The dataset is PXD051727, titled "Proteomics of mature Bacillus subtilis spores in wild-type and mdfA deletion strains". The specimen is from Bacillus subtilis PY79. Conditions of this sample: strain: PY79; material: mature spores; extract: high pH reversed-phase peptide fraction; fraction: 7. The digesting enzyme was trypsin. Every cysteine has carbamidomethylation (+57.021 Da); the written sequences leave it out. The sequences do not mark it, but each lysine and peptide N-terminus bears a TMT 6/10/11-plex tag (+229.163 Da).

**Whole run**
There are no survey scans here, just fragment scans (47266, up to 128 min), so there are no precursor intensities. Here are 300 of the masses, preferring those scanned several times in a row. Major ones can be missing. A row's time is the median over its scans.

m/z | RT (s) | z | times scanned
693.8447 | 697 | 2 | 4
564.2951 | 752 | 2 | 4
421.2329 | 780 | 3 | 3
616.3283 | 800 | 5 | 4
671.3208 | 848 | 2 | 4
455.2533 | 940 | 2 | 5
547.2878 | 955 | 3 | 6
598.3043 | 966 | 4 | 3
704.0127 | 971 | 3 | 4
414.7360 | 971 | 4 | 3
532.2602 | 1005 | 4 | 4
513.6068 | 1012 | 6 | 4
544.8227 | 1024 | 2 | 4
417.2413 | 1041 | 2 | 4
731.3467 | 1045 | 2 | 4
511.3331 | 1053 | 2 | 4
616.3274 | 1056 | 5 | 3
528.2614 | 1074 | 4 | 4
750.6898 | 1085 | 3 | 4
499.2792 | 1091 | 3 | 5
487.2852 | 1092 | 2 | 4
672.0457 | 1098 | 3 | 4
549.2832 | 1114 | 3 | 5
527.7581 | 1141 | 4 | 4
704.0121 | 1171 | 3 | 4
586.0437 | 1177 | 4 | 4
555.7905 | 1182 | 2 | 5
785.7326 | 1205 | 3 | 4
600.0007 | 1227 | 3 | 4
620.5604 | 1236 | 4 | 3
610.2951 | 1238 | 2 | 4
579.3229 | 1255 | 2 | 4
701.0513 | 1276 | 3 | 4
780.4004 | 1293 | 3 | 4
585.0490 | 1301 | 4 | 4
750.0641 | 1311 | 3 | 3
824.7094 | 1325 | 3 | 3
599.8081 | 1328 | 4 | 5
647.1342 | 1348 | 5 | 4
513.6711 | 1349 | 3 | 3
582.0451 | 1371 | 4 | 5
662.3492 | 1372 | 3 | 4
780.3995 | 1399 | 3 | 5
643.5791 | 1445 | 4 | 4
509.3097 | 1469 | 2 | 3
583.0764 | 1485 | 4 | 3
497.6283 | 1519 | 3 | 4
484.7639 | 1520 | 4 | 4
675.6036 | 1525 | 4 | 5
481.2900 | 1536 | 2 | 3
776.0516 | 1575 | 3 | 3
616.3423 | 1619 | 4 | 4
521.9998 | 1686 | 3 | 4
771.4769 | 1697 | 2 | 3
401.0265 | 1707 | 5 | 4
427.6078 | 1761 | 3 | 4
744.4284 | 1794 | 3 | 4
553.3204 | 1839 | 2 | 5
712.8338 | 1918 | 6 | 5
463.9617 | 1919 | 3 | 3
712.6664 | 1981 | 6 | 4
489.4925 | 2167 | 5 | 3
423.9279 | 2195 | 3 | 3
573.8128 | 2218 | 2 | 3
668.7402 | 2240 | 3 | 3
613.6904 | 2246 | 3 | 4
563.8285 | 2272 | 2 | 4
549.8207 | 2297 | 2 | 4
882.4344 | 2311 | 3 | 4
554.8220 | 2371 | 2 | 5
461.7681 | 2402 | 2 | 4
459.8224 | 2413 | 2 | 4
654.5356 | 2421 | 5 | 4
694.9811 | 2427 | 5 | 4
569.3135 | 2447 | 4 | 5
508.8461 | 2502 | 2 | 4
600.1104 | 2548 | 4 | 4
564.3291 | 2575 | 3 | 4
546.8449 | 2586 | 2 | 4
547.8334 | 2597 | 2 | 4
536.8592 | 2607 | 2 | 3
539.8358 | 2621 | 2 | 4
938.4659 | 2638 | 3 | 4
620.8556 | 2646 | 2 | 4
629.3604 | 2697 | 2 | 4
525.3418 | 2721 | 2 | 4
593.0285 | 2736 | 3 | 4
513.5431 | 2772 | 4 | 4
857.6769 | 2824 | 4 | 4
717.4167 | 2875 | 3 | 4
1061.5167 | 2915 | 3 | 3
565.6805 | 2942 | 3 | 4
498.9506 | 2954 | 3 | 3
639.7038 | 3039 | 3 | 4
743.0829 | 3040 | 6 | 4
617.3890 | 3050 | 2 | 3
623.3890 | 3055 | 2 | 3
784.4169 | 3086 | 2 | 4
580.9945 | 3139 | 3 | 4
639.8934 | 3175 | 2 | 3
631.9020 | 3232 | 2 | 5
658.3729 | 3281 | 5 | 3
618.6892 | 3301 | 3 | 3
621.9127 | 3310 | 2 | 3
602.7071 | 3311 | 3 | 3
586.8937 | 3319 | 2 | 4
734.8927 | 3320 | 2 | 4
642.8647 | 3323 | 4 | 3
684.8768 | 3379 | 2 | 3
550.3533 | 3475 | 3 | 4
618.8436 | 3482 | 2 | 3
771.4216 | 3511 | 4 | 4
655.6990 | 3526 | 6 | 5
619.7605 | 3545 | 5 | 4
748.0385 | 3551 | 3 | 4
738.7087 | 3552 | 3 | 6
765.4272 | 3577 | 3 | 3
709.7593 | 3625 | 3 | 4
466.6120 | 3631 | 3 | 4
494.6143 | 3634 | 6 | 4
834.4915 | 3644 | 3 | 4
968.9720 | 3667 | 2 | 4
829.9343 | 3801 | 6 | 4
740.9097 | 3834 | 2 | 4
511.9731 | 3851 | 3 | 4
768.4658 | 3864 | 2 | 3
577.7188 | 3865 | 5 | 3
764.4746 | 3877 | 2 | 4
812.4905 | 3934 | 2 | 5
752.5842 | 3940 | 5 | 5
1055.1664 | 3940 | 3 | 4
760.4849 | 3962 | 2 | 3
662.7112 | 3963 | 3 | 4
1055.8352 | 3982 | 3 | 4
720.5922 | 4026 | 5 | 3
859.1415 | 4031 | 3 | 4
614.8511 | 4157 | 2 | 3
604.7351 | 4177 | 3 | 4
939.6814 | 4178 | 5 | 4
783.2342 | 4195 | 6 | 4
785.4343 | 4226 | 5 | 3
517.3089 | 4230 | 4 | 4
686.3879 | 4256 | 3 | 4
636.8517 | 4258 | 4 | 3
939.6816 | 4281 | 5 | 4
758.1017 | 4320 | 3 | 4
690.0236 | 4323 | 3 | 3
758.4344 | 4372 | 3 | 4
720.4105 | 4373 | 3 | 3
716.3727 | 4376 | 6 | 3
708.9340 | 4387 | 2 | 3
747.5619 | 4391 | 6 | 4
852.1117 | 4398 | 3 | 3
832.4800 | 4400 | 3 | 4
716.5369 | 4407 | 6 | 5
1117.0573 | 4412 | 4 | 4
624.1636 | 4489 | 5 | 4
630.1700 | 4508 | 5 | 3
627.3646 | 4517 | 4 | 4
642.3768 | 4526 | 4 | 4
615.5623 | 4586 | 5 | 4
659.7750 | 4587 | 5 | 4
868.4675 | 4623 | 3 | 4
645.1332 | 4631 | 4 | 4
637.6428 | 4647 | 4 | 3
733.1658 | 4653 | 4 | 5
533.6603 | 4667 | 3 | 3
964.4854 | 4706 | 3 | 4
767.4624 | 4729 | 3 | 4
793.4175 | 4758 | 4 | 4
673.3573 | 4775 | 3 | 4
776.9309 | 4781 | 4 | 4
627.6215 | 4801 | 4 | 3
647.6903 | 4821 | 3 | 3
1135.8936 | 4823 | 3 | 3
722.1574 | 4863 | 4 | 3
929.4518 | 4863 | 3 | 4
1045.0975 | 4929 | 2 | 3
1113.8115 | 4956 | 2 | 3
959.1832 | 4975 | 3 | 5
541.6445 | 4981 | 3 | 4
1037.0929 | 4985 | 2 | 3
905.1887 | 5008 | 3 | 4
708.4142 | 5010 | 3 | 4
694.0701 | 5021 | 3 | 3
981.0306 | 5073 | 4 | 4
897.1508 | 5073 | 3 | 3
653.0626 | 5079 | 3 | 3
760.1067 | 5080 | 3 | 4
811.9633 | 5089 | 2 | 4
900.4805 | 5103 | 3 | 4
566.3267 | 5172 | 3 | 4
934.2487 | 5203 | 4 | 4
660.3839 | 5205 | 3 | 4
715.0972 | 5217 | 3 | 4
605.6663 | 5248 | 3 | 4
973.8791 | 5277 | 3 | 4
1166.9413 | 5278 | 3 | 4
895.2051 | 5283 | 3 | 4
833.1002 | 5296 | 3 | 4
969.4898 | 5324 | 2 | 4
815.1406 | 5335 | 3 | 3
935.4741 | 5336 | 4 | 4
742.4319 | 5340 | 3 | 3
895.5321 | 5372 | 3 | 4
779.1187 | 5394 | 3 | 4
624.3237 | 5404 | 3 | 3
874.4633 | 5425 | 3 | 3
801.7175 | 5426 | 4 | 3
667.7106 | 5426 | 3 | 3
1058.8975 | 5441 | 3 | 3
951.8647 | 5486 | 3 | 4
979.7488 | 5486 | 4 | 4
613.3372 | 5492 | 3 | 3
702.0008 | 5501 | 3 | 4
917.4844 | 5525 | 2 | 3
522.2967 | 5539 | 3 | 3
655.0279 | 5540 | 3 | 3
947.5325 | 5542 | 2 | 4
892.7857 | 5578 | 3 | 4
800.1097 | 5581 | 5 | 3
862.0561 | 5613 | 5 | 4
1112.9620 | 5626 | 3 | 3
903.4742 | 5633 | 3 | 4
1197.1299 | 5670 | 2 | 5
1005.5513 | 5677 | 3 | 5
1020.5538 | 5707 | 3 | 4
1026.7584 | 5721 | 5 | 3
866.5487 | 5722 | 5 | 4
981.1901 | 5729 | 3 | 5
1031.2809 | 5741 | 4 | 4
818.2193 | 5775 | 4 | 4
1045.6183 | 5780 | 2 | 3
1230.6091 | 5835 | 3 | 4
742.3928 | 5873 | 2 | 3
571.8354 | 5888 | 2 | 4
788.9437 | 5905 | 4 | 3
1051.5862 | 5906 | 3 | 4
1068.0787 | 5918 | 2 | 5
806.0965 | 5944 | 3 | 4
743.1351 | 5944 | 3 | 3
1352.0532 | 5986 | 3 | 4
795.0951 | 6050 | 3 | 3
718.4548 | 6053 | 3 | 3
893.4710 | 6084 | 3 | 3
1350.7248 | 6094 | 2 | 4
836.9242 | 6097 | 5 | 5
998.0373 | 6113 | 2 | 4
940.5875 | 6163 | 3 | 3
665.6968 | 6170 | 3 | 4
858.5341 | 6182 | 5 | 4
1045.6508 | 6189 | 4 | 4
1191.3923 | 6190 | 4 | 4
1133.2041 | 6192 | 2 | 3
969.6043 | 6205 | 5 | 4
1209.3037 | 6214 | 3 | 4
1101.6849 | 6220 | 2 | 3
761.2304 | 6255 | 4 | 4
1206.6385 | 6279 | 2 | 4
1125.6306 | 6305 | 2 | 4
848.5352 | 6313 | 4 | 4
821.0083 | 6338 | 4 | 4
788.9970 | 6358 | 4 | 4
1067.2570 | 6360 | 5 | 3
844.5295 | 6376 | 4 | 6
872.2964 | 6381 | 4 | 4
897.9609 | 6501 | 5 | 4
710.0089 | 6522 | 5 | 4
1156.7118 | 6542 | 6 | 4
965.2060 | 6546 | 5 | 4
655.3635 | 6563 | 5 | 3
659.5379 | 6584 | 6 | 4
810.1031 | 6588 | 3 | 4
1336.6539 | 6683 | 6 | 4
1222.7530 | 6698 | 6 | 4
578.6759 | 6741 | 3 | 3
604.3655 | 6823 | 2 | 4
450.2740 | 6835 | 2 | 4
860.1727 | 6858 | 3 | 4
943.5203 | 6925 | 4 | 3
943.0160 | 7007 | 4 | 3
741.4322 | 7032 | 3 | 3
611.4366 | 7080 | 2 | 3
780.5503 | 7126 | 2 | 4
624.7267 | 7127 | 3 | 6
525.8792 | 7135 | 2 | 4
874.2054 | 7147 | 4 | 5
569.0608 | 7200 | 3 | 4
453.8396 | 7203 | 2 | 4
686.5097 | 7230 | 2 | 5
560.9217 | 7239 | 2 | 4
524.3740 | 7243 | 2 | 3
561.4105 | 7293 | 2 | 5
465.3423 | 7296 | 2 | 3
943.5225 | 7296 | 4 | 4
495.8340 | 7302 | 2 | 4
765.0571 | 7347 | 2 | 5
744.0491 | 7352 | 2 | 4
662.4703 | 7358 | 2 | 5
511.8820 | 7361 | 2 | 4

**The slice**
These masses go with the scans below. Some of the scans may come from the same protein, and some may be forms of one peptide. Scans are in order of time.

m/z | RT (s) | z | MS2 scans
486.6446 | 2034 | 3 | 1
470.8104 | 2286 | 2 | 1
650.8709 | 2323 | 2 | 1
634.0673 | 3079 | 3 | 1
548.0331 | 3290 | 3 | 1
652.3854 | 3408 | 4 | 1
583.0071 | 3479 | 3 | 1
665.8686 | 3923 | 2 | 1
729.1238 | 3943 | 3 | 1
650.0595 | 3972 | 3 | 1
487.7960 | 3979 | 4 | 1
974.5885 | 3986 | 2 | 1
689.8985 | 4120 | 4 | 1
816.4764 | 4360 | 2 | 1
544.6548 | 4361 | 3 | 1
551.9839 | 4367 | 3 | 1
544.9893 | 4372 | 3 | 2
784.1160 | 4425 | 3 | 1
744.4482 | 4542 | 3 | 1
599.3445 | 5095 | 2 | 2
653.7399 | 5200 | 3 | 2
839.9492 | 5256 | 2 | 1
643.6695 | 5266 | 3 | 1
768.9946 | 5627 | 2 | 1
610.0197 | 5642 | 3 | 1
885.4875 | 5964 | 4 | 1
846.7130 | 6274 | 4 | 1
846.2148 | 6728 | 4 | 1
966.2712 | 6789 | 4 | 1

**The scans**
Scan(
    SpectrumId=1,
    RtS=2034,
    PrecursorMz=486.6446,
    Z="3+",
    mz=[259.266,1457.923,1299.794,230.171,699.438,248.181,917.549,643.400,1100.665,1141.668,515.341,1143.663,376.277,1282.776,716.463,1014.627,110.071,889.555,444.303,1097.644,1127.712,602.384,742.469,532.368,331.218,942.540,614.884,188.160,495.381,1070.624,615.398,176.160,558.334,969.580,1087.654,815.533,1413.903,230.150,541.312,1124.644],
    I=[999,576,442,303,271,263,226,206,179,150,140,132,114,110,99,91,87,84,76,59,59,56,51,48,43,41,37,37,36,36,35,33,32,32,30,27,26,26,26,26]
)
Ion assignments: 376.28: y1, 716.46: y4, 815.53: y5, 1014.63: y7, 1127.71: y8, 331.22: b1, 444.30: b2, 515.34: b3, 643.40: b4, 742.47: b5, 602.38: y3-NH3, 699.44: y4-NH3, 1457.92: prec, 230.17: tag ion
Possible peptides:
  TIAQVPSRK	confident
Protein: Putative sporulation-specific glycosylase YdhD (ydhD, O05495)

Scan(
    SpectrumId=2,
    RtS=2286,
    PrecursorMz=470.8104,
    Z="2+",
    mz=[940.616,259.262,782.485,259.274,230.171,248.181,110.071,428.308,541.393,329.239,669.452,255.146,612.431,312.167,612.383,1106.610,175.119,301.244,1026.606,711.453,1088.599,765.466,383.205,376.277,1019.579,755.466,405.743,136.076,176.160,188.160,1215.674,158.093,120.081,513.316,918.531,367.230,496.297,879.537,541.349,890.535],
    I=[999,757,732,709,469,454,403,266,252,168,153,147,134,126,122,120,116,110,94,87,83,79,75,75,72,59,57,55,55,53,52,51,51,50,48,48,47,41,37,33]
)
Ion assignments: 175.12: y1, 513.32: y5, 612.38: y6, 329.24: b1, 428.31: b2, 541.39: b3, 612.43: b4, 669.45: b5, 158.09: y1-NH3, 255.15: y2-NH3, 312.17: y3-NH3, 383.21: y4-NH3, 301.24: a1, 940.62: prec, 230.17: tag ion
Possible peptides:
  VVIAGPR	confident
Protein: 4-hydroxy-tetrahydrodipicolinate reductase (dapB, A0A0D1IPU5)

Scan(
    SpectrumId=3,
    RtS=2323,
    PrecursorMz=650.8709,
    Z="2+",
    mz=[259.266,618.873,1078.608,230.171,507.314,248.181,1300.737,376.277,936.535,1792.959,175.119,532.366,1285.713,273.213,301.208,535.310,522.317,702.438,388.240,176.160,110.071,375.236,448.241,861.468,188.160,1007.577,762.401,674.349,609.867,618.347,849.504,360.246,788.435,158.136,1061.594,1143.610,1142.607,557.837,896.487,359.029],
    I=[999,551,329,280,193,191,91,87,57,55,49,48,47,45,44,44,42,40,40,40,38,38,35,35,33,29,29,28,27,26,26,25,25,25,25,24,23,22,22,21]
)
Ion assignments: 376.28: y1, 532.37: y3, 301.21: b1, 388.24: b2, 535.31: b3, 702.44: y5-CH4SO, 849.50: y6-CH4SO, 936.54: y7-CH4SO, 618.35: b4-CH4SO, 762.40: b6-CH4SO, 861.47: b7-CH4SO, 273.21: a1, 360.25: a2, 507.31: a3, 618.87: prec-CH4SO 2+, 1300.74: prec, 230.17: tag ion
Possible peptides:
  ASFM(ox)SGVK	confident
Protein: 4-hydroxy-tetrahydrodipicolinate reductase (dapB, A0A0D1IPU5)

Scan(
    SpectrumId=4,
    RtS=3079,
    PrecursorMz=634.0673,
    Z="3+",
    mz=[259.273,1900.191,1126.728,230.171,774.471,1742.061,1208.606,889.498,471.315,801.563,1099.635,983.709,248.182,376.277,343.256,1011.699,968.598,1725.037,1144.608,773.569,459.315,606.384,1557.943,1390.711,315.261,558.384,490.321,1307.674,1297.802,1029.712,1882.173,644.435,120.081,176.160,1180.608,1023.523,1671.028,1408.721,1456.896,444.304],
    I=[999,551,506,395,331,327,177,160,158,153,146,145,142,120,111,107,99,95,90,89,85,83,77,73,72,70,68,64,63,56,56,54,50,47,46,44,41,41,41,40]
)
Ion assignments: 376.28: y1, 490.32: y2, 774.47: y5, 889.50: y6, 1099.64: y8, 1456.90: y9, 1557.94: y10, 343.26: b1, 444.30: b2, 801.56: b3, 1011.70: b5, 1126.73: b6, 1297.80: b8, 315.26: a1, 773.57: a3, 983.71: a5, 1900.19: prec, 230.17: tag ion
Possible peptides:
  ITKPIN(deam)GNLNK	confident
Protein: Dynamin-like protein A (dynA, P54159)

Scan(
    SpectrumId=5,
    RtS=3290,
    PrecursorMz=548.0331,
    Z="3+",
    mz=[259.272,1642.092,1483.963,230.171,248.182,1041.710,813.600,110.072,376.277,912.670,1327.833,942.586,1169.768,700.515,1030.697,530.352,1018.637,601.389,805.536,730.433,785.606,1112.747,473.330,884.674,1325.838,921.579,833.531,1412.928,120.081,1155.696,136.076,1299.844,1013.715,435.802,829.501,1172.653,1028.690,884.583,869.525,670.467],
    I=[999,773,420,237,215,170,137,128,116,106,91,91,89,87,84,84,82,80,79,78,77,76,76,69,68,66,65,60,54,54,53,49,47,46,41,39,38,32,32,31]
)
Ion assignments: 376.28: y1, 473.33: y2, 530.35: y3, 601.39: y4, 730.43: y5, 829.50: y6, 942.59: y7, 1299.84: y8, 700.52: b2, 813.60: b3, 912.67: b4, 1041.71: b5, 1112.75: b6, 1169.77: b7, 785.61: a3, 884.67: a4, 1013.72: a5, 1642.09: prec, 230.17: tag ion
Possible peptides:
  LKLVEAGPK	confident
Protein: NADH dehydrogenase-like protein YjlD (yjlD, P80861)

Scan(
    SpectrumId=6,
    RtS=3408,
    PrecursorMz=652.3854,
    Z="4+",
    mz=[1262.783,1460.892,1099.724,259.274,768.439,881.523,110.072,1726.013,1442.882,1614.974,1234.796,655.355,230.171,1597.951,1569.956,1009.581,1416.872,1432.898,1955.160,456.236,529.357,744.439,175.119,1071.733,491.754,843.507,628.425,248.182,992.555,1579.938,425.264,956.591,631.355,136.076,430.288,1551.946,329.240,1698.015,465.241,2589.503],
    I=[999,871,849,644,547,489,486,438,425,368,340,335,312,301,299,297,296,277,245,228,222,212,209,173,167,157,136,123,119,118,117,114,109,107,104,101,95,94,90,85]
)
Ion assignments: 175.12: y1, 425.26: y3, 655.36: y5, 768.44: y6, 881.52: y7, 1009.58: y8, 329.24: b1, 430.29: b2, 529.36: b3, 628.43: b4, 1099.72: b6, 1262.78: b7, 1460.89: b9, 1597.95: b10, 1726.01: b11, 992.56: y8-NH3, 1442.88: b9-H2O, 1579.94: b10-H2O, 1071.73: a6, 1234.80: a7, 1432.90: a9, 1569.96: a10, 1698.02: a11, 110.07: imm H, 136.08: imm Y, 230.17: tag ion
Possible peptides:
  VTVVNKYPTHQIITELHR	confident
Protein: NADH dehydrogenase-like protein YjlD (yjlD, P80861)
Probably mixed in: LHGGTM(ox)SALVIASQAVR (3+, m/z 652.70): 631.36: y6, 744.44: y7, 843.51: y8, 956.59: y9

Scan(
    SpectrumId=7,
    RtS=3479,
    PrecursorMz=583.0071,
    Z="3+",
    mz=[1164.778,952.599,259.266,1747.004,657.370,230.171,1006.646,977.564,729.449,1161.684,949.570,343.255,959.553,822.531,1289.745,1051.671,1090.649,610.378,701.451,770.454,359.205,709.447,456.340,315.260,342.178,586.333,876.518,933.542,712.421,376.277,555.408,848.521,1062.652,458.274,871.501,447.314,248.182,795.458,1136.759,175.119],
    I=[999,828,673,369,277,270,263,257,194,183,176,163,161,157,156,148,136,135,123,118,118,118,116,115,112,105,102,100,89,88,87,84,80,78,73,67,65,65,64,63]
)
Ion assignments: 175.12: y1, 359.21: y3, 458.27: y4, 586.33: y5, 657.37: y6, 770.45: y7, 871.50: y8, 729.45: b4, 876.52: b5, 977.56: b6, 1090.65: b7, 1161.68: b8, 1289.75: b9, 342.18: y3-NH3, 712.42: b4-NH3, 959.55: b6-H2O, 701.45: a4, 848.52: a5, 949.57: a6, 1062.65: a7, 1747.00: prec, 230.17: tag ion
Possible peptides:
  RTIEFTIAQVPSR	confident
Protein: Putative sporulation-specific glycosylase YdhD (ydhD, O05495)

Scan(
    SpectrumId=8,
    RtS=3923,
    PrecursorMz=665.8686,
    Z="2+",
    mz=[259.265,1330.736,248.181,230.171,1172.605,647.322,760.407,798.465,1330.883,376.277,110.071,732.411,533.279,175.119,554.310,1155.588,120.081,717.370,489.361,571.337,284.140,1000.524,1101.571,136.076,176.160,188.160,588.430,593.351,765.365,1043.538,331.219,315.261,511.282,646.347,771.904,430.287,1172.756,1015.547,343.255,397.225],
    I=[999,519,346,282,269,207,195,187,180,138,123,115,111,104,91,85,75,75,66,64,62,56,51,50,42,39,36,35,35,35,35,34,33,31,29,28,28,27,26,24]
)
Ion assignments: 175.12: y1, 571.34: y4, 798.47: y6, 1000.52: y8, 331.22: b1, 533.28: b3, 647.32: b4, 760.41: b5, 1043.54: b7, 554.31: y4-NH3, 732.41: a5, 1015.55: a7, 1330.74: prec, 397.23: int(IPW), 230.17: tag ion
Possible peptides:
  TSDNIPWLR	confident
Protein: Putative sporulation-specific glycosylase YdhD (ydhD, O05495)

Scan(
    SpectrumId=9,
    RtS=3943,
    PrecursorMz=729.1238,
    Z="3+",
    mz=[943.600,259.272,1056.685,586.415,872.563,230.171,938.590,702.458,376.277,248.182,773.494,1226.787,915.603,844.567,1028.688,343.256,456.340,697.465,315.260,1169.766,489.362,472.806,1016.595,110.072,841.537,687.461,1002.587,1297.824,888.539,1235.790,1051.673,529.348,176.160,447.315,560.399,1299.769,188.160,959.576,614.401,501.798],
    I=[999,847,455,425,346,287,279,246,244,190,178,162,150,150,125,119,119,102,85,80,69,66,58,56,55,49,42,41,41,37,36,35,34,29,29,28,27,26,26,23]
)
Ion assignments: 376.28: y1, 489.36: y2, 586.42: y3, 687.46: y4, 888.54: y6, 959.58: y7, 1016.60: y8, 702.46: b2, 773.49: b3, 872.56: b4, 943.60: b5, 1056.69: b6, 1169.77: b7, 1226.79: b8, 1297.82: b9, 844.57: a4, 915.60: a5, 1028.69: a6, 230.17: tag ion
Possible peptides:
  KDAVAIIGANSTPLK	confident
Protein: NADH dehydrogenase-like protein YjlD (yjlD, P80861)

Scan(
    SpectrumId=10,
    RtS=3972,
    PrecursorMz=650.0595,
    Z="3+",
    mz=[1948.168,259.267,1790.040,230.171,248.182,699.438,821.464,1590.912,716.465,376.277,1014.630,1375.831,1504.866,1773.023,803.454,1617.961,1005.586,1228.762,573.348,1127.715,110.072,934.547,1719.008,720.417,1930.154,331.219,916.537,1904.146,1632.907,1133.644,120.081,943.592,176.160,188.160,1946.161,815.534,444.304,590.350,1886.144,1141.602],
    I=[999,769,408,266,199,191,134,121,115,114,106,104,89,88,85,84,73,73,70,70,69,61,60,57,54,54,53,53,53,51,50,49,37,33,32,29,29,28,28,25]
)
Against scan 1, this peptide measures about 490.24 Da heavier. Shared peaks include scan 1's b1, b2, y1, y4, y5, y7 and y8. Shifted by that mass: that scan's b3 to 1005.59 (b7 here), b4 to 1133.64 (b8 here).
Ion assignments: 376.28: y1, 716.47: y4, 815.53: y5, 943.59: y6, 1014.63: y7, 1127.72: y8, 1228.76: y9, 1375.83: y10, 1504.87: y11, 1617.96: y12, 331.22: b1, 444.30: b2, 573.35: b3, 720.42: b4, 821.46: b5, 934.55: b6, 1005.59: b7, 1133.64: b8, 699.44: y4-NH3, 803.45: b5-H2O, 916.54: b6-H2O, 1948.17: prec, 120.08: imm F, 230.17: tag ion
Possible peptides:
  TIEFTIAQVPSRK	confident
Protein: Putative sporulation-specific glycosylase YdhD (ydhD, O05495)

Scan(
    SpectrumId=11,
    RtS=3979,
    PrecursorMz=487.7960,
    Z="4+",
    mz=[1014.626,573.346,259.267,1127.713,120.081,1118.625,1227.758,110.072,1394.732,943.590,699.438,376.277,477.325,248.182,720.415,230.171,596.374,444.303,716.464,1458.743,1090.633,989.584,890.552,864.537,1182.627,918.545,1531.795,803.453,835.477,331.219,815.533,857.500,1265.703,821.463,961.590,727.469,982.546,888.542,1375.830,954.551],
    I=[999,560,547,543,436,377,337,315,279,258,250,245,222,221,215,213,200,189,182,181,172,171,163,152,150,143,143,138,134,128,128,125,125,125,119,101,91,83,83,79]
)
The same neutral mass as scan 10, at another charge and at about the same time. The peaks in common include that scan's b5, y1, y4, y5, y6, y7, y8 and y10.
Ion assignments: 376.28: y1, 716.46: y4, 815.53: y5, 943.59: y6, 1014.63: y7, 1127.71: y8, 1375.83: y10, 331.22: b1, 444.30: b2, 573.35: b3, 720.42: b4, 821.46: b5, 699.44: y4-NH3, 803.45: b5-H2O, 120.08: imm F, 230.17: tag ion
Possible peptides:
  TIEFTIAQVPSRK	confident
Protein: Putative sporulation-specific glycosylase YdhD (ydhD, O05495)

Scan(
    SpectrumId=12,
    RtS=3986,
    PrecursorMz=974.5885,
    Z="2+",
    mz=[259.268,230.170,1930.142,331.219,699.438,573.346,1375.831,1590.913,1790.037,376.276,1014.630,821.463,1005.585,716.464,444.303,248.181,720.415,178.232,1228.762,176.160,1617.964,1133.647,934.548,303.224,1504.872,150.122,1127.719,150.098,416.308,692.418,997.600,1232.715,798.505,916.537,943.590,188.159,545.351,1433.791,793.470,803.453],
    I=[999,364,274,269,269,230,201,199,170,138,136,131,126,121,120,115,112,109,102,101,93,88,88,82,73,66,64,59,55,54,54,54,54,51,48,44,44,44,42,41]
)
The same neutral mass as scan 10, in a different charge state and at about the same time. Recurring here: that scan's y4, y6, y7, y8, y9, y10, y11 and y12.
Ion assignments: 376.28: y1, 716.46: y4, 943.59: y6, 1014.63: y7, 1127.72: y8, 1228.76: y9, 1375.83: y10, 1504.87: y11, 1617.96: y12, 331.22: b1, 444.30: b2, 573.35: b3, 720.42: b4, 821.46: b5, 934.55: b6, 1005.59: b7, 1133.65: b8, 1232.72: b9, 699.44: y4-NH3, 798.51: y5-NH3, 997.60: y7-NH3, 803.45: b5-H2O, 916.54: b6-H2O, 303.22: a1, 416.31: a2, 545.35: a3, 692.42: a4, 793.47: a5, 230.17: tag ion
Possible peptides:
  TIEFTIAQVPSRK	confident
Protein: Putative sporulation-specific glycosylase YdhD (ydhD, O05495)

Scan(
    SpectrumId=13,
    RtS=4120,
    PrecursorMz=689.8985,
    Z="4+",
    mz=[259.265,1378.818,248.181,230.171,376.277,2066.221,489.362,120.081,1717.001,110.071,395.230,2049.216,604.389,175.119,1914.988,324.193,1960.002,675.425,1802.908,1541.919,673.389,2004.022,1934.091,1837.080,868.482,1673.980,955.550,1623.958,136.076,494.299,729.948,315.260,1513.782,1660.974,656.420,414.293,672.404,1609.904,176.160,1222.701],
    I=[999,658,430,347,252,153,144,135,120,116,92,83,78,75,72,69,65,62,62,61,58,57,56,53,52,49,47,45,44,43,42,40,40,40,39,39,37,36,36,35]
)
Ion assignments: 376.28: y1, 489.36: y2, 604.39: y3, 675.43: y4, 414.29: b2, 656.42: b4, 1717.00: b15, 1934.09: b17-NH3, 315.26: a1, 110.07: imm H, 120.08: imm F, 230.17: tag ion
Possible peptides:
  IALEHGVRPVVGTTGFSEADLK selected as M+2	fairly confident
Protein: 4-hydroxy-tetrahydrodipicolinate reductase (dapB, A0A0D1IPU5)

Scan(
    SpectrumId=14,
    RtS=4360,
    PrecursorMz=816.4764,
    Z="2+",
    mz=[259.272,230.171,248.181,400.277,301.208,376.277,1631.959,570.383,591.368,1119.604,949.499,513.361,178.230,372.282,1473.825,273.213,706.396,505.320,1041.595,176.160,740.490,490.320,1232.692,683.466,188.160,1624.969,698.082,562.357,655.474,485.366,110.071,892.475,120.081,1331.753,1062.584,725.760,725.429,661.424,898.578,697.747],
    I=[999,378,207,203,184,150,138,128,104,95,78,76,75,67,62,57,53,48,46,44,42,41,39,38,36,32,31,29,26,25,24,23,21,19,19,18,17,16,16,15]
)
Ion assignments: 376.28: y1, 490.32: y2, 591.37: y3, 706.40: y4, 892.48: y5, 949.50: y6, 1062.58: y7, 1119.60: y8, 1232.69: y9, 1331.75: y10, 301.21: b1, 400.28: b2, 513.36: b3, 570.38: b4, 683.47: b5, 740.49: b6, 1041.60: b8, 273.21: a1, 372.28: a2, 485.37: a3, 655.47: a5, 1631.96: prec, 230.17: tag ion
Possible peptides:
  AVIGLGWDTNK	confident
Protein: Uncharacterized protein YceE (yceE, O34384)

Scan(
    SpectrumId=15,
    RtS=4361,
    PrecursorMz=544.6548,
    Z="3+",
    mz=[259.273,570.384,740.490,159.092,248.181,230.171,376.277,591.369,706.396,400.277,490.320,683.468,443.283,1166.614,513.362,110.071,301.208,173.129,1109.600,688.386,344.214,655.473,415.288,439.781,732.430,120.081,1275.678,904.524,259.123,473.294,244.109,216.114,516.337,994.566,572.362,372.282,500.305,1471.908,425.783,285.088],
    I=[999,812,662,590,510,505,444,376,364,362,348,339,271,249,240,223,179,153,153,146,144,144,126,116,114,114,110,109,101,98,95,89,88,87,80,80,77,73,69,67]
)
The same neutral mass as scan 14, in a different charge state and at about the same time. Shared peaks include that scan's b3, b4, b5, b6, y1, y2, y3 and y4.
Ion assignments: 376.28: y1, 490.32: y2, 591.37: y3, 706.40: y4, 301.21: b1, 400.28: b2, 513.36: b3, 570.38: b4, 683.47: b5, 740.49: b6, 473.29: y2-NH3, 688.39: y4-H2O, 372.28: a2, 655.47: a5, 216.11: int(GW-CO), 244.11: int(GW), 159.09: imm W, 230.17: tag ion
Possible peptides:
  AVIGLGWDTNK	confident
Protein: Uncharacterized protein YceE (yceE, O34384)

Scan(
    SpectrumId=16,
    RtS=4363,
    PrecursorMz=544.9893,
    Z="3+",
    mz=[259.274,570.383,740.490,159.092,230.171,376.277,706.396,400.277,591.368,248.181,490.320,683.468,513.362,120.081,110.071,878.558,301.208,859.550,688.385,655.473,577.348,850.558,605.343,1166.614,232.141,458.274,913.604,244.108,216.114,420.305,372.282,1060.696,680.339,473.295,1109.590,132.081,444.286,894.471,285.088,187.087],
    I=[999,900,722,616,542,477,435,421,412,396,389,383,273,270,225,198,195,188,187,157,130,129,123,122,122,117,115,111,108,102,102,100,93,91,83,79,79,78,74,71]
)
Ion assignments: 376.28: y1, 490.32: y2, 591.37: y3, 706.40: y4, 301.21: b1, 400.28: b2, 513.36: b3, 570.38: b4, 683.47: b5, 740.49: b6, 473.30: y2-NH3, 688.39: y4-H2O, 372.28: a2, 655.47: a5, 216.11: int(GW-CO), 244.11: int(GW), 159.09: imm W, 230.17: tag ion
Possible peptides:
  AVIGLGWDTNK selected as M+1	confident
Protein: Uncharacterized protein YceE (yceE, O34384)

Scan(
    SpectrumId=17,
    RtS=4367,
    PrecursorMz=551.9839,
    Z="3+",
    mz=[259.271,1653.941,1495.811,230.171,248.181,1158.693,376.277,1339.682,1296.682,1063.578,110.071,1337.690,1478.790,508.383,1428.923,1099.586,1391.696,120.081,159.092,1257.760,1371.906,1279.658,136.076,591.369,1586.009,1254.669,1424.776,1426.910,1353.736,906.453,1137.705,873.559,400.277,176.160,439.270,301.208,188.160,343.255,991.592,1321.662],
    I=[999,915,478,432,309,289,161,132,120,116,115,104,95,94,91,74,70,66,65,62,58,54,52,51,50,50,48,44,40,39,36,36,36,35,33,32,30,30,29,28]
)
Ion assignments: 376.28: y1, 591.37: y3, 1254.67: y9, 1353.74: y10, 301.21: b1, 400.28: b2, 1063.58: b8, 1653.94: prec, 159.09: imm W, 230.17: tag ion
Possible peptides:
  AVIGLGWDTNK with a sodium ion in place of a proton (+21.982 Da) (unlocalised)	doubtful
Protein: Uncharacterized protein YceE (yceE, O34384), if the peptide is right

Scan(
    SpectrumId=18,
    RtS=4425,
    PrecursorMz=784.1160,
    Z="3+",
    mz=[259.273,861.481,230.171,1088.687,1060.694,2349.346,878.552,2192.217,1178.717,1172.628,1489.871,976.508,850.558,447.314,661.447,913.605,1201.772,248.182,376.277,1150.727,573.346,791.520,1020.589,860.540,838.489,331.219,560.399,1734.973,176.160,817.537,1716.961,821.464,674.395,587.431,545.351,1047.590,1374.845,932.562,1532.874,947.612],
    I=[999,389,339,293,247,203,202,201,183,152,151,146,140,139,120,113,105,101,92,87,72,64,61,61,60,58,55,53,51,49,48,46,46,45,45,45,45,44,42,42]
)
Ion assignments: 861.48: y9, 976.51: y10, 1172.63: y12, 331.22: b1, 573.35: b3, 674.40: b4, 821.46: b5, 1178.72: b6, 1374.85: b8, 1489.87: b9, 1734.97: b12, 1716.96: b12-H2O, 545.35: a3, 1150.73: a6, 230.17: tag ion
Possible peptides:
  TLETFKPVN(deam)SGTLASLGR	fairly confident
Protein: NADH dehydrogenase-like protein YjlD (yjlD, P80861)

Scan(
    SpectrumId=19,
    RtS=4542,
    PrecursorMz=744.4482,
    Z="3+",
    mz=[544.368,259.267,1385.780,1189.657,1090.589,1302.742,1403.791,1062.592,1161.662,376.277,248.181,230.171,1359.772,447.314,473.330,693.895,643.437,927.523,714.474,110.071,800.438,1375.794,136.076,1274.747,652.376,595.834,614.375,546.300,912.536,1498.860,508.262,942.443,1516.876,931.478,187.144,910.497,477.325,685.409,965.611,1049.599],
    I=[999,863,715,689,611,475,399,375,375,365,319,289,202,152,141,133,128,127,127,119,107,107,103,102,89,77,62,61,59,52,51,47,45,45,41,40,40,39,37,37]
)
Ion assignments: 376.28: y1, 447.31: y2, 544.37: y3, 643.44: y4, 714.47: y5, 927.52: b7, 1090.59: b8, 1189.66: b9, 1302.74: b10, 1403.79: b11, 1516.88: b12, 910.50: b7-NH3, 1385.78: b11-H2O, 1498.86: b12-H2O, 1062.59: a8, 1161.66: a9, 1274.75: a10, 1375.79: a11, 136.08: imm Y, 230.17: tag ion
Possible peptides:
  DRLQAGGYVLTIAVPAK selected as M+1	confident
Protein: Putative sporulation-specific glycosylase YdhD (ydhD, O05495)

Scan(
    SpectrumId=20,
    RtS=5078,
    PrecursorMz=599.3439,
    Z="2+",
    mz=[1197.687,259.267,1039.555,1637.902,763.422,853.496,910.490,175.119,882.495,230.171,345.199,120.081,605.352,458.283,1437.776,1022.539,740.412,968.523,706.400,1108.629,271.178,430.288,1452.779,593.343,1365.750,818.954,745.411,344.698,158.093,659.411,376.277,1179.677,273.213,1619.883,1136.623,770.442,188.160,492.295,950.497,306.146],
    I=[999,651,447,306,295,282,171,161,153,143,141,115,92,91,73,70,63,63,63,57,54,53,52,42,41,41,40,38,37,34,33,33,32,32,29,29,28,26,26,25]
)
Ion assignments: 175.12: y1, 492.30: y4, 593.34: y5, 740.41: y6, 853.50: y7, 345.20: b1, 458.28: b2, 605.35: b3, 706.40: b4, 763.42: b5, 910.49: b6, 158.09: y1-NH3, 271.18: y2-NH3, 745.41: b5-H2O, 430.29: a2, 882.50: a6, 1197.69: prec, 306.15: int(FTG), 120.08: imm F, 230.17: tag ion
Possible peptides:
  DLFTGFLR	confident
Protein: Putative sporulation-specific glycosylase YdhD (ydhD, O05495)

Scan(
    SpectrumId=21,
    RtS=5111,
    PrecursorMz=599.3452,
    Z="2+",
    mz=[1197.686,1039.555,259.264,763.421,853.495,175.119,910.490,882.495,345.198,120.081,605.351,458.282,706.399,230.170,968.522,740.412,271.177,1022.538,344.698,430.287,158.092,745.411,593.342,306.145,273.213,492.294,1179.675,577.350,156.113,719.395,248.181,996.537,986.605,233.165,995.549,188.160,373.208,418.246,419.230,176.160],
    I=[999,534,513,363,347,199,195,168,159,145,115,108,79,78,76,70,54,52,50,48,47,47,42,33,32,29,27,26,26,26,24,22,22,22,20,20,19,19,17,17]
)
The same precursor as scan 20. Recurring here: that scan's b4, b5, b6, y1, y4, y5, y6 and y7.
Ion assignments: 175.12: y1, 492.29: y4, 593.34: y5, 740.41: y6, 853.50: y7, 345.20: b1, 458.28: b2, 605.35: b3, 706.40: b4, 763.42: b5, 910.49: b6, 158.09: y1-NH3, 271.18: y2-NH3, 418.25: y3-NH3, 745.41: b5-H2O, 430.29: a2, 882.50: a6, 1197.69: prec, 306.15: int(FTG), 419.23: int(LFTG), 120.08: imm F, 230.17: tag ion
Possible peptides:
  DLFTGFLR	confident
Protein: Putative sporulation-specific glycosylase YdhD (ydhD, O05495)

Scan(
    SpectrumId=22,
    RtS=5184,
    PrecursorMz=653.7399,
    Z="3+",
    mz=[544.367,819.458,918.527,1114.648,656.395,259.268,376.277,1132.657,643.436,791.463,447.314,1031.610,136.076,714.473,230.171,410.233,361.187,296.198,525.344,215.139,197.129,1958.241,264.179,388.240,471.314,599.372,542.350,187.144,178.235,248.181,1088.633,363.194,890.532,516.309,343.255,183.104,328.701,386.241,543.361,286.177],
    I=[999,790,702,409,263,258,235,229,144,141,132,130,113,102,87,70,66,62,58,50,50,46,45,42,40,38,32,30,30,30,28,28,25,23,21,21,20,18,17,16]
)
Ion assignments: 376.28: y1, 447.31: y2, 544.37: y3, 643.44: y4, 714.47: y5, 343.26: b1, 471.31: b2, 542.35: b3, 599.37: b4, 656.40: b5, 819.46: b6, 918.53: b7, 1031.61: b8, 1132.66: b9, 1114.65: b9-H2O, 791.46: a6, 890.53: a7, 187.14: int(LT-CO), 197.13: int(VP), 215.14: int(LT), 286.18: int(TIA), 136.08: imm Y, 230.17: tag ion
Possible peptides:
  LQAGGYVLTIAVPAK	confident
Protein: Putative sporulation-specific glycosylase YdhD (ydhD, O05495)

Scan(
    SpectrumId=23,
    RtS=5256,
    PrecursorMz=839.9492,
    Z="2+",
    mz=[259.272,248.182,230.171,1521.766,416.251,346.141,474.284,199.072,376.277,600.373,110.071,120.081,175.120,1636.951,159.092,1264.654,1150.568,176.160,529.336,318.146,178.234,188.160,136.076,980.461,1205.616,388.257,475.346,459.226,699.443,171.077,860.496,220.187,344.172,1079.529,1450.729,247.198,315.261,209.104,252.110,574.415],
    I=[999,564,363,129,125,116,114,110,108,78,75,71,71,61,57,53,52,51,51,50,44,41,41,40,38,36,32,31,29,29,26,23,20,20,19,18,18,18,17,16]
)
Ion assignments: 175.12: y1, 474.28: y3, 980.46: y9, 1079.53: y10, 1150.57: y11, 416.25: b1, 529.34: b2, 600.37: b3, 699.44: b4, 1205.62: b10, 344.17: y2-NH3, 388.26: a1, 136.08: imm Y, 159.09: imm W, 230.17: tag ion
Possible peptides:
  WIAVGGGGYDIWR	confident
Protein: Acetoin utilization protein AcuC (acuC, P39067)

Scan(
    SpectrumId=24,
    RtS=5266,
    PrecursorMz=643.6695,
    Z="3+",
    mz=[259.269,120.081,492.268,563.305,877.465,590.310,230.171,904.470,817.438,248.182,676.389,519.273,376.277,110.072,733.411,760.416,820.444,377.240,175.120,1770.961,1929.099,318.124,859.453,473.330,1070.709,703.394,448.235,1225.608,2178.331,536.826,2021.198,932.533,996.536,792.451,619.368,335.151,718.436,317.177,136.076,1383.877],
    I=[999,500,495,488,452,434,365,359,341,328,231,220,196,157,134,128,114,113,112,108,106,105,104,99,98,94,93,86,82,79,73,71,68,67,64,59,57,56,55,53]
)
Ion assignments: 175.12: y1, 335.15: y2, 448.24: y3, 519.27: y4, 590.31: y5, 703.39: y6, 760.42: y7, 817.44: y8, 904.47: y9, 377.24: b1, 492.27: b2, 563.31: b3, 676.39: b4, 733.41: b5, 820.44: b6, 877.47: b7, 1225.61: b11, 318.12: y2-NH3, 859.45: b7-H2O, 792.45: a6, 120.08: imm F, 230.17: tag ion
Possible peptides:
  FN(deam)AIGSGFSGGLAALCR selected as M+1	fairly confident
Protein: Uncharacterized protein YceE (yceE, O34384)

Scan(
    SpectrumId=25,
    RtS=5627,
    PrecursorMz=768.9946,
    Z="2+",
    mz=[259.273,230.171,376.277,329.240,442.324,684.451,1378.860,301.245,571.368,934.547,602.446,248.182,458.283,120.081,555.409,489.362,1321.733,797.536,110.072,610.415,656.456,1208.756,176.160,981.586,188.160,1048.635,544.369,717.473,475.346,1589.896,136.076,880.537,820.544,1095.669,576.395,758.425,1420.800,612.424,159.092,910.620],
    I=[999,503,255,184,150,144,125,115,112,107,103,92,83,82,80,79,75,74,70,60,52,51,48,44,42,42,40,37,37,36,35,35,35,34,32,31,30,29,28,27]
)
Ion assignments: 376.28: y1, 489.36: y2, 602.45: y3, 717.47: y4, 880.54: y5, 981.59: y6, 329.24: b1, 442.32: b2, 555.41: b3, 656.46: b4, 934.55: b6, 301.25: a1, 136.08: imm Y, 230.17: tag ion
Possible peptides:
  VLLTYDLLK selected as M+1	confident
Protein: Acetoin utilization protein AcuC (acuC, P39067)

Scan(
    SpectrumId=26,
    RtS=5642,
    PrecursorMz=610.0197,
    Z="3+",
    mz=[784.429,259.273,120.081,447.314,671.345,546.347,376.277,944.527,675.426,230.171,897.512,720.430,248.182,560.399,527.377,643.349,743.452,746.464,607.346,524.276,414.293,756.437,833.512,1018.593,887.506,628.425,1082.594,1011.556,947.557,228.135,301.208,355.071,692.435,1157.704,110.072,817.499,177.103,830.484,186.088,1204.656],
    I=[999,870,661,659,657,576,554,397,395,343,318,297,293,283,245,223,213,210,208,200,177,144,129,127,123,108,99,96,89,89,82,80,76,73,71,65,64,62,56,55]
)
Ion assignments: 376.28: y1, 447.31: y2, 560.40: y3, 675.43: y4, 746.46: y5, 817.50: y6, 1157.70: y9, 524.28: b2, 671.35: b3, 784.43: b4, 897.51: b5, 1011.56: b6, 1082.59: b7, 607.35: b3-CH4SO, 720.43: b4-CH4SO, 833.51: b5-CH4SO, 947.56: b6-CH4SO, 1018.59: b7-CH4SO, 1204.66: b9-CH4SO, 643.35: a3, 756.44: a4, 186.09: int(NA), 228.14: int(IN), 120.08: imm F, 230.17: tag ion
Possible peptides:
  M(ox)FFIINAADLAK	confident
Protein: Dynamin-like protein A (dynA, P54159)

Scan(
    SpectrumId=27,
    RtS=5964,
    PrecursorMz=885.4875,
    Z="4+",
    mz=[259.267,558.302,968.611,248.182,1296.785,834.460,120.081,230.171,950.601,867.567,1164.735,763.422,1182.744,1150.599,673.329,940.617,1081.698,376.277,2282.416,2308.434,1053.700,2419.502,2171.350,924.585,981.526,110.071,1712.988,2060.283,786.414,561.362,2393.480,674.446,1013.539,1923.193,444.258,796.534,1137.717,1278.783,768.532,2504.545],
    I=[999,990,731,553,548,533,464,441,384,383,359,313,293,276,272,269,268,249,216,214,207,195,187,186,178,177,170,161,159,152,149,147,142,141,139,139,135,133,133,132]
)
Ion assignments: 444.26: y4, 558.30: y5, 673.33: y6, 786.41: y7, 1013.54: y9, 1150.60: y10, 796.53: b5, 867.57: b6, 968.61: b7, 1081.70: b8, 1182.74: b9, 1296.79: b10, 950.60: b7-H2O, 1164.74: b9-H2O, 1278.78: b10-H2O, 768.53: a5, 940.62: a7, 1053.70: a8, 110.07: imm H, 120.08: imm F, 230.17: tag ion
Possible peptides:
  RVTPLATITNLTSGGFSTEIVHQVLN(deam)NPTAR selected as M+1	fairly confident
Protein: Putative sporulation-specific glycosylase YdhD (ydhD, O05495)

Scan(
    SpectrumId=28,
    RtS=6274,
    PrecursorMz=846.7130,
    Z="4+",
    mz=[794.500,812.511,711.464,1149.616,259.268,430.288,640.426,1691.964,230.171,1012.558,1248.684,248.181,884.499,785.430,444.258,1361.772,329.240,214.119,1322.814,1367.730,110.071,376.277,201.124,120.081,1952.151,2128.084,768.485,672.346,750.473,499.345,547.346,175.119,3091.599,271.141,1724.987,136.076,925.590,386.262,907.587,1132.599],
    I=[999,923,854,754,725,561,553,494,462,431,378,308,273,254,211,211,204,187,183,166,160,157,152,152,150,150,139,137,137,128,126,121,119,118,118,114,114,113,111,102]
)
Ion assignments: 175.12: y1, 444.26: y4, 672.35: y6, 785.43: y7, 884.50: y8, 1012.56: y9, 1149.62: y10, 1248.68: y11, 1361.77: y12, 2128.08: y20, 329.24: b1, 430.29: b2, 640.43: b4, 711.46: b5, 812.51: b6, 925.59: b7, 214.12: y4-NH3 2+, 271.14: y5-NH3 2+, 1132.60: y10-NH3, 794.50: b6-H2O, 907.59: b7-H2O, 499.35: a3, 110.07: imm H, 120.08: imm F, 230.17: tag ion
Possible peptides:
  VTPLATITN(deam)LTSGGFSTEIVHQVLNNPTAR selected as M+2	tentative
  VTPLATITNLTSGGFSTEIVHQVLNNPTAR selected as M+3	doubtful
Deamidation and a 13C precursor both add about 1 Da.
Protein: Putative sporulation-specific glycosylase YdhD (ydhD, O05495)

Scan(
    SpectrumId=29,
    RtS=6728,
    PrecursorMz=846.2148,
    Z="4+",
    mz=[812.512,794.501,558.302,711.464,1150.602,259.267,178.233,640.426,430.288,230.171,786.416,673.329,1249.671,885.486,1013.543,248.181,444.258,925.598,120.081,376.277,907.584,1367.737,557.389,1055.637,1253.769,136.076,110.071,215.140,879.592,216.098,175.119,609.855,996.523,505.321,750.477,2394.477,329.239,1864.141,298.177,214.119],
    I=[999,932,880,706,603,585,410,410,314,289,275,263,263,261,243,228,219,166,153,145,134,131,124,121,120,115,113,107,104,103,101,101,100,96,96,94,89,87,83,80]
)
Ion assignments: 175.12: y1, 444.26: y4, 558.30: y5, 673.33: y6, 786.42: y7, 885.49: y8, 1013.54: y9, 1150.60: y10, 1249.67: y11, 329.24: b1, 430.29: b2, 640.43: b4, 711.46: b5, 812.51: b6, 925.60: b7, 1253.77: b10, 214.12: y4-NH3 2+, 996.52: y9-NH3, 794.50: b6-H2O, 907.58: b7-H2O, 215.14: int(TI), 216.10: int(TN), 110.07: imm H, 120.08: imm F, 230.17: tag ion
Possible peptides:
  VTPLATITNLTSGGFSTEIVHQVLN(deam)NPTAR	fairly confident
Protein: Putative sporulation-specific glycosylase YdhD (ydhD, O05495)

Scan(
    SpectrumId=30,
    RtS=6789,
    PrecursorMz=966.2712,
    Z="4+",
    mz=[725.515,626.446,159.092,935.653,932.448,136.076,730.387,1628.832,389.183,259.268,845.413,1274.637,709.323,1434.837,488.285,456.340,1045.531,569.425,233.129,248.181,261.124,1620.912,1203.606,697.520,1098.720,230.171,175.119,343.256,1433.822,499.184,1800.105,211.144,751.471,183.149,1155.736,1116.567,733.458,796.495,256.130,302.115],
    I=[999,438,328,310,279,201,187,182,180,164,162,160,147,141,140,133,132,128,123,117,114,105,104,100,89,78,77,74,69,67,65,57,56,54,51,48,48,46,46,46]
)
Ion assignments: 175.12: y1, 488.29: y4, 730.39: y6, 845.41: y7, 932.45: y8, 1045.53: y9, 1116.57: y10, 1203.61: y11, 1274.64: y12, 1628.83: y16, 343.26: b1, 456.34: b2, 569.43: b3, 626.45: b4, 725.52: b5, 935.65: b7, 1098.72: b8, 1155.74: b9, 1433.82: b11, 697.52: a5, 183.15: int(PL-CO), 211.14: int(PL), 233.13: int(PY-CO), 256.13: int(PGT), 261.12: int(PY), 302.12: int(DW), 389.18: int(PYQ), 499.18: int(YGYD), 709.32: int(PLYGYD), 136.08: imm Y, 159.09: imm W, 230.17: tag ion
Possible peptides:
  IIIGVPLYGYDWIIPYQPGTVASAISN(deam)QNAIER	fairly confident
  IIIGVPLYGYDWIIPYQPGTVASAISNQN(deam)AIER	doubtful
Too few site-determining ions to place the modification firmly.
Protein: Putative sporulation-specific glycosylase YdhD (ydhD, O05495)

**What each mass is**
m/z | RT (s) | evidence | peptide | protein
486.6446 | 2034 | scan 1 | TIAQVPSRK | ydhD
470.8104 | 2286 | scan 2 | VVIAGPR | dapB
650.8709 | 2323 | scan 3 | ASFM(ox)SGVK | dapB
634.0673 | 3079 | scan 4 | ITKPIN(deam)GNLNK | dynA
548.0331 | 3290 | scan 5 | LKLVEAGPK | yjlD
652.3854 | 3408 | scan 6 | VTVVNKYPTHQIITELHR | yjlD
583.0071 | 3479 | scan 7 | RTIEFTIAQVPSR | ydhD
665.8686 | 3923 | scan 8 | TSDNIPWLR | ydhD
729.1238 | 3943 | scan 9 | KDAVAIIGANSTPLK | yjlD
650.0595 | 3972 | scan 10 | TIEFTIAQVPSRK | ydhD
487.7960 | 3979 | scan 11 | TIEFTIAQVPSRK | ydhD
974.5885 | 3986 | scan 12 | TIEFTIAQVPSRK | ydhD
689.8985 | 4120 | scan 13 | IALEHGVRPVVGTTGFSEADLK selected as M+2 | dapB
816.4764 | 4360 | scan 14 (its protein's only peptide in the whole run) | AVIGLGWDTNK | yceE (rests on one peptide)
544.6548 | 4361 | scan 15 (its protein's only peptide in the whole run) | AVIGLGWDTNK | yceE (rests on one peptide)
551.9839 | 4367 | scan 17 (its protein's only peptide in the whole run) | AVIGLGWDTNK and a sodium ion in place of a proton (+21.982 Da), position not fixed by the fragments (only a guess) | yceE, if the peptide is right (rests on one peptide)
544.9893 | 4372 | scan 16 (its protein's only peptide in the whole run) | AVIGLGWDTNK selected as M+1 | yceE (rests on one peptide)
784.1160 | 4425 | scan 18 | TLETFKPVN(deam)SGTLASLGR | yjlD
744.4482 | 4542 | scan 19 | DRLQAGGYVLTIAVPAK selected as M+1 | ydhD
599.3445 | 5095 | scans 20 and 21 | DLFTGFLR | ydhD
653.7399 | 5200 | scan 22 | LQAGGYVLTIAVPAK | ydhD
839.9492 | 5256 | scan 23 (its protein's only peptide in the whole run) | WIAVGGGGYDIWR | acuC (rests on one peptide)
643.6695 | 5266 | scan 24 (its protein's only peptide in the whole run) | FN(deam)AIGSGFSGGLAALCR selected as M+1 | yceE (rests on one peptide)
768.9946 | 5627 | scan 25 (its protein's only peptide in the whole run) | VLLTYDLLK selected as M+1 | acuC (rests on one peptide)
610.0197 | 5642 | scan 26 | M(ox)FFIINAADLAK | dynA
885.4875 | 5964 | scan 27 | RVTPLATITNLTSGGFSTEIVHQVLN(deam)NPTAR selected as M+1 | ydhD
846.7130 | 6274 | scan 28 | VTPLATITN(deam)LTSGGFSTEIVHQVLNNPTAR selected as M+2 (uncertain) | ydhD
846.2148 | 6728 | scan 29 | VTPLATITNLTSGGFSTEIVHQVLN(deam)NPTAR | ydhD
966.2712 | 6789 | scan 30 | IIIGVPLYGYDWIIPYQPGTVASAISN(deam)QNAIER (site uncertain) | ydhD

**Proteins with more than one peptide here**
- Scans 1, 7, 8, 10, 11, 12, 19, 20, 21, 22, 27, 28, 29 and 30: 10 peptides of Putative sporulation-specific glycosylase YdhD (ydhD, O05495). These scans cover residues 158-188, 220-227, 231-256 and 295-341 of its 420 residues.
- Scans 2, 3 and 13: 3 peptides of 4-hydroxy-tetrahydrodipicolinate reductase (dapB, A0A0D1IPU5). These scans cover residues 8-14, 89-110 and 239-246 of its 267 residues.
- Scans 4 and 26: 2 peptides of Dynamin-like protein A (dynA, P54159). These scans cover residues 652-662 and 832-843 of its 1193 residues.
- Scans 5, 6, 9 and 18: 4 peptides of NADH dehydrogenase-like protein YjlD (yjlD, P80861). These scans cover residues 32-49, 193-201 and 333-365 of its 392 residues.
- Scans 14, 15, 16 and 24: 2 peptides of Uncharacterized protein YceE (yceE, O34384). These scans cover residues 23-33 and 170-186 of its 192 residues. Scan 17 may belong here too.
- Scans 23 and 25: 2 peptides of Acetoin utilization protein AcuC (acuC, P39067). These scans cover residues 28-36 and 294-306 of its 387 residues.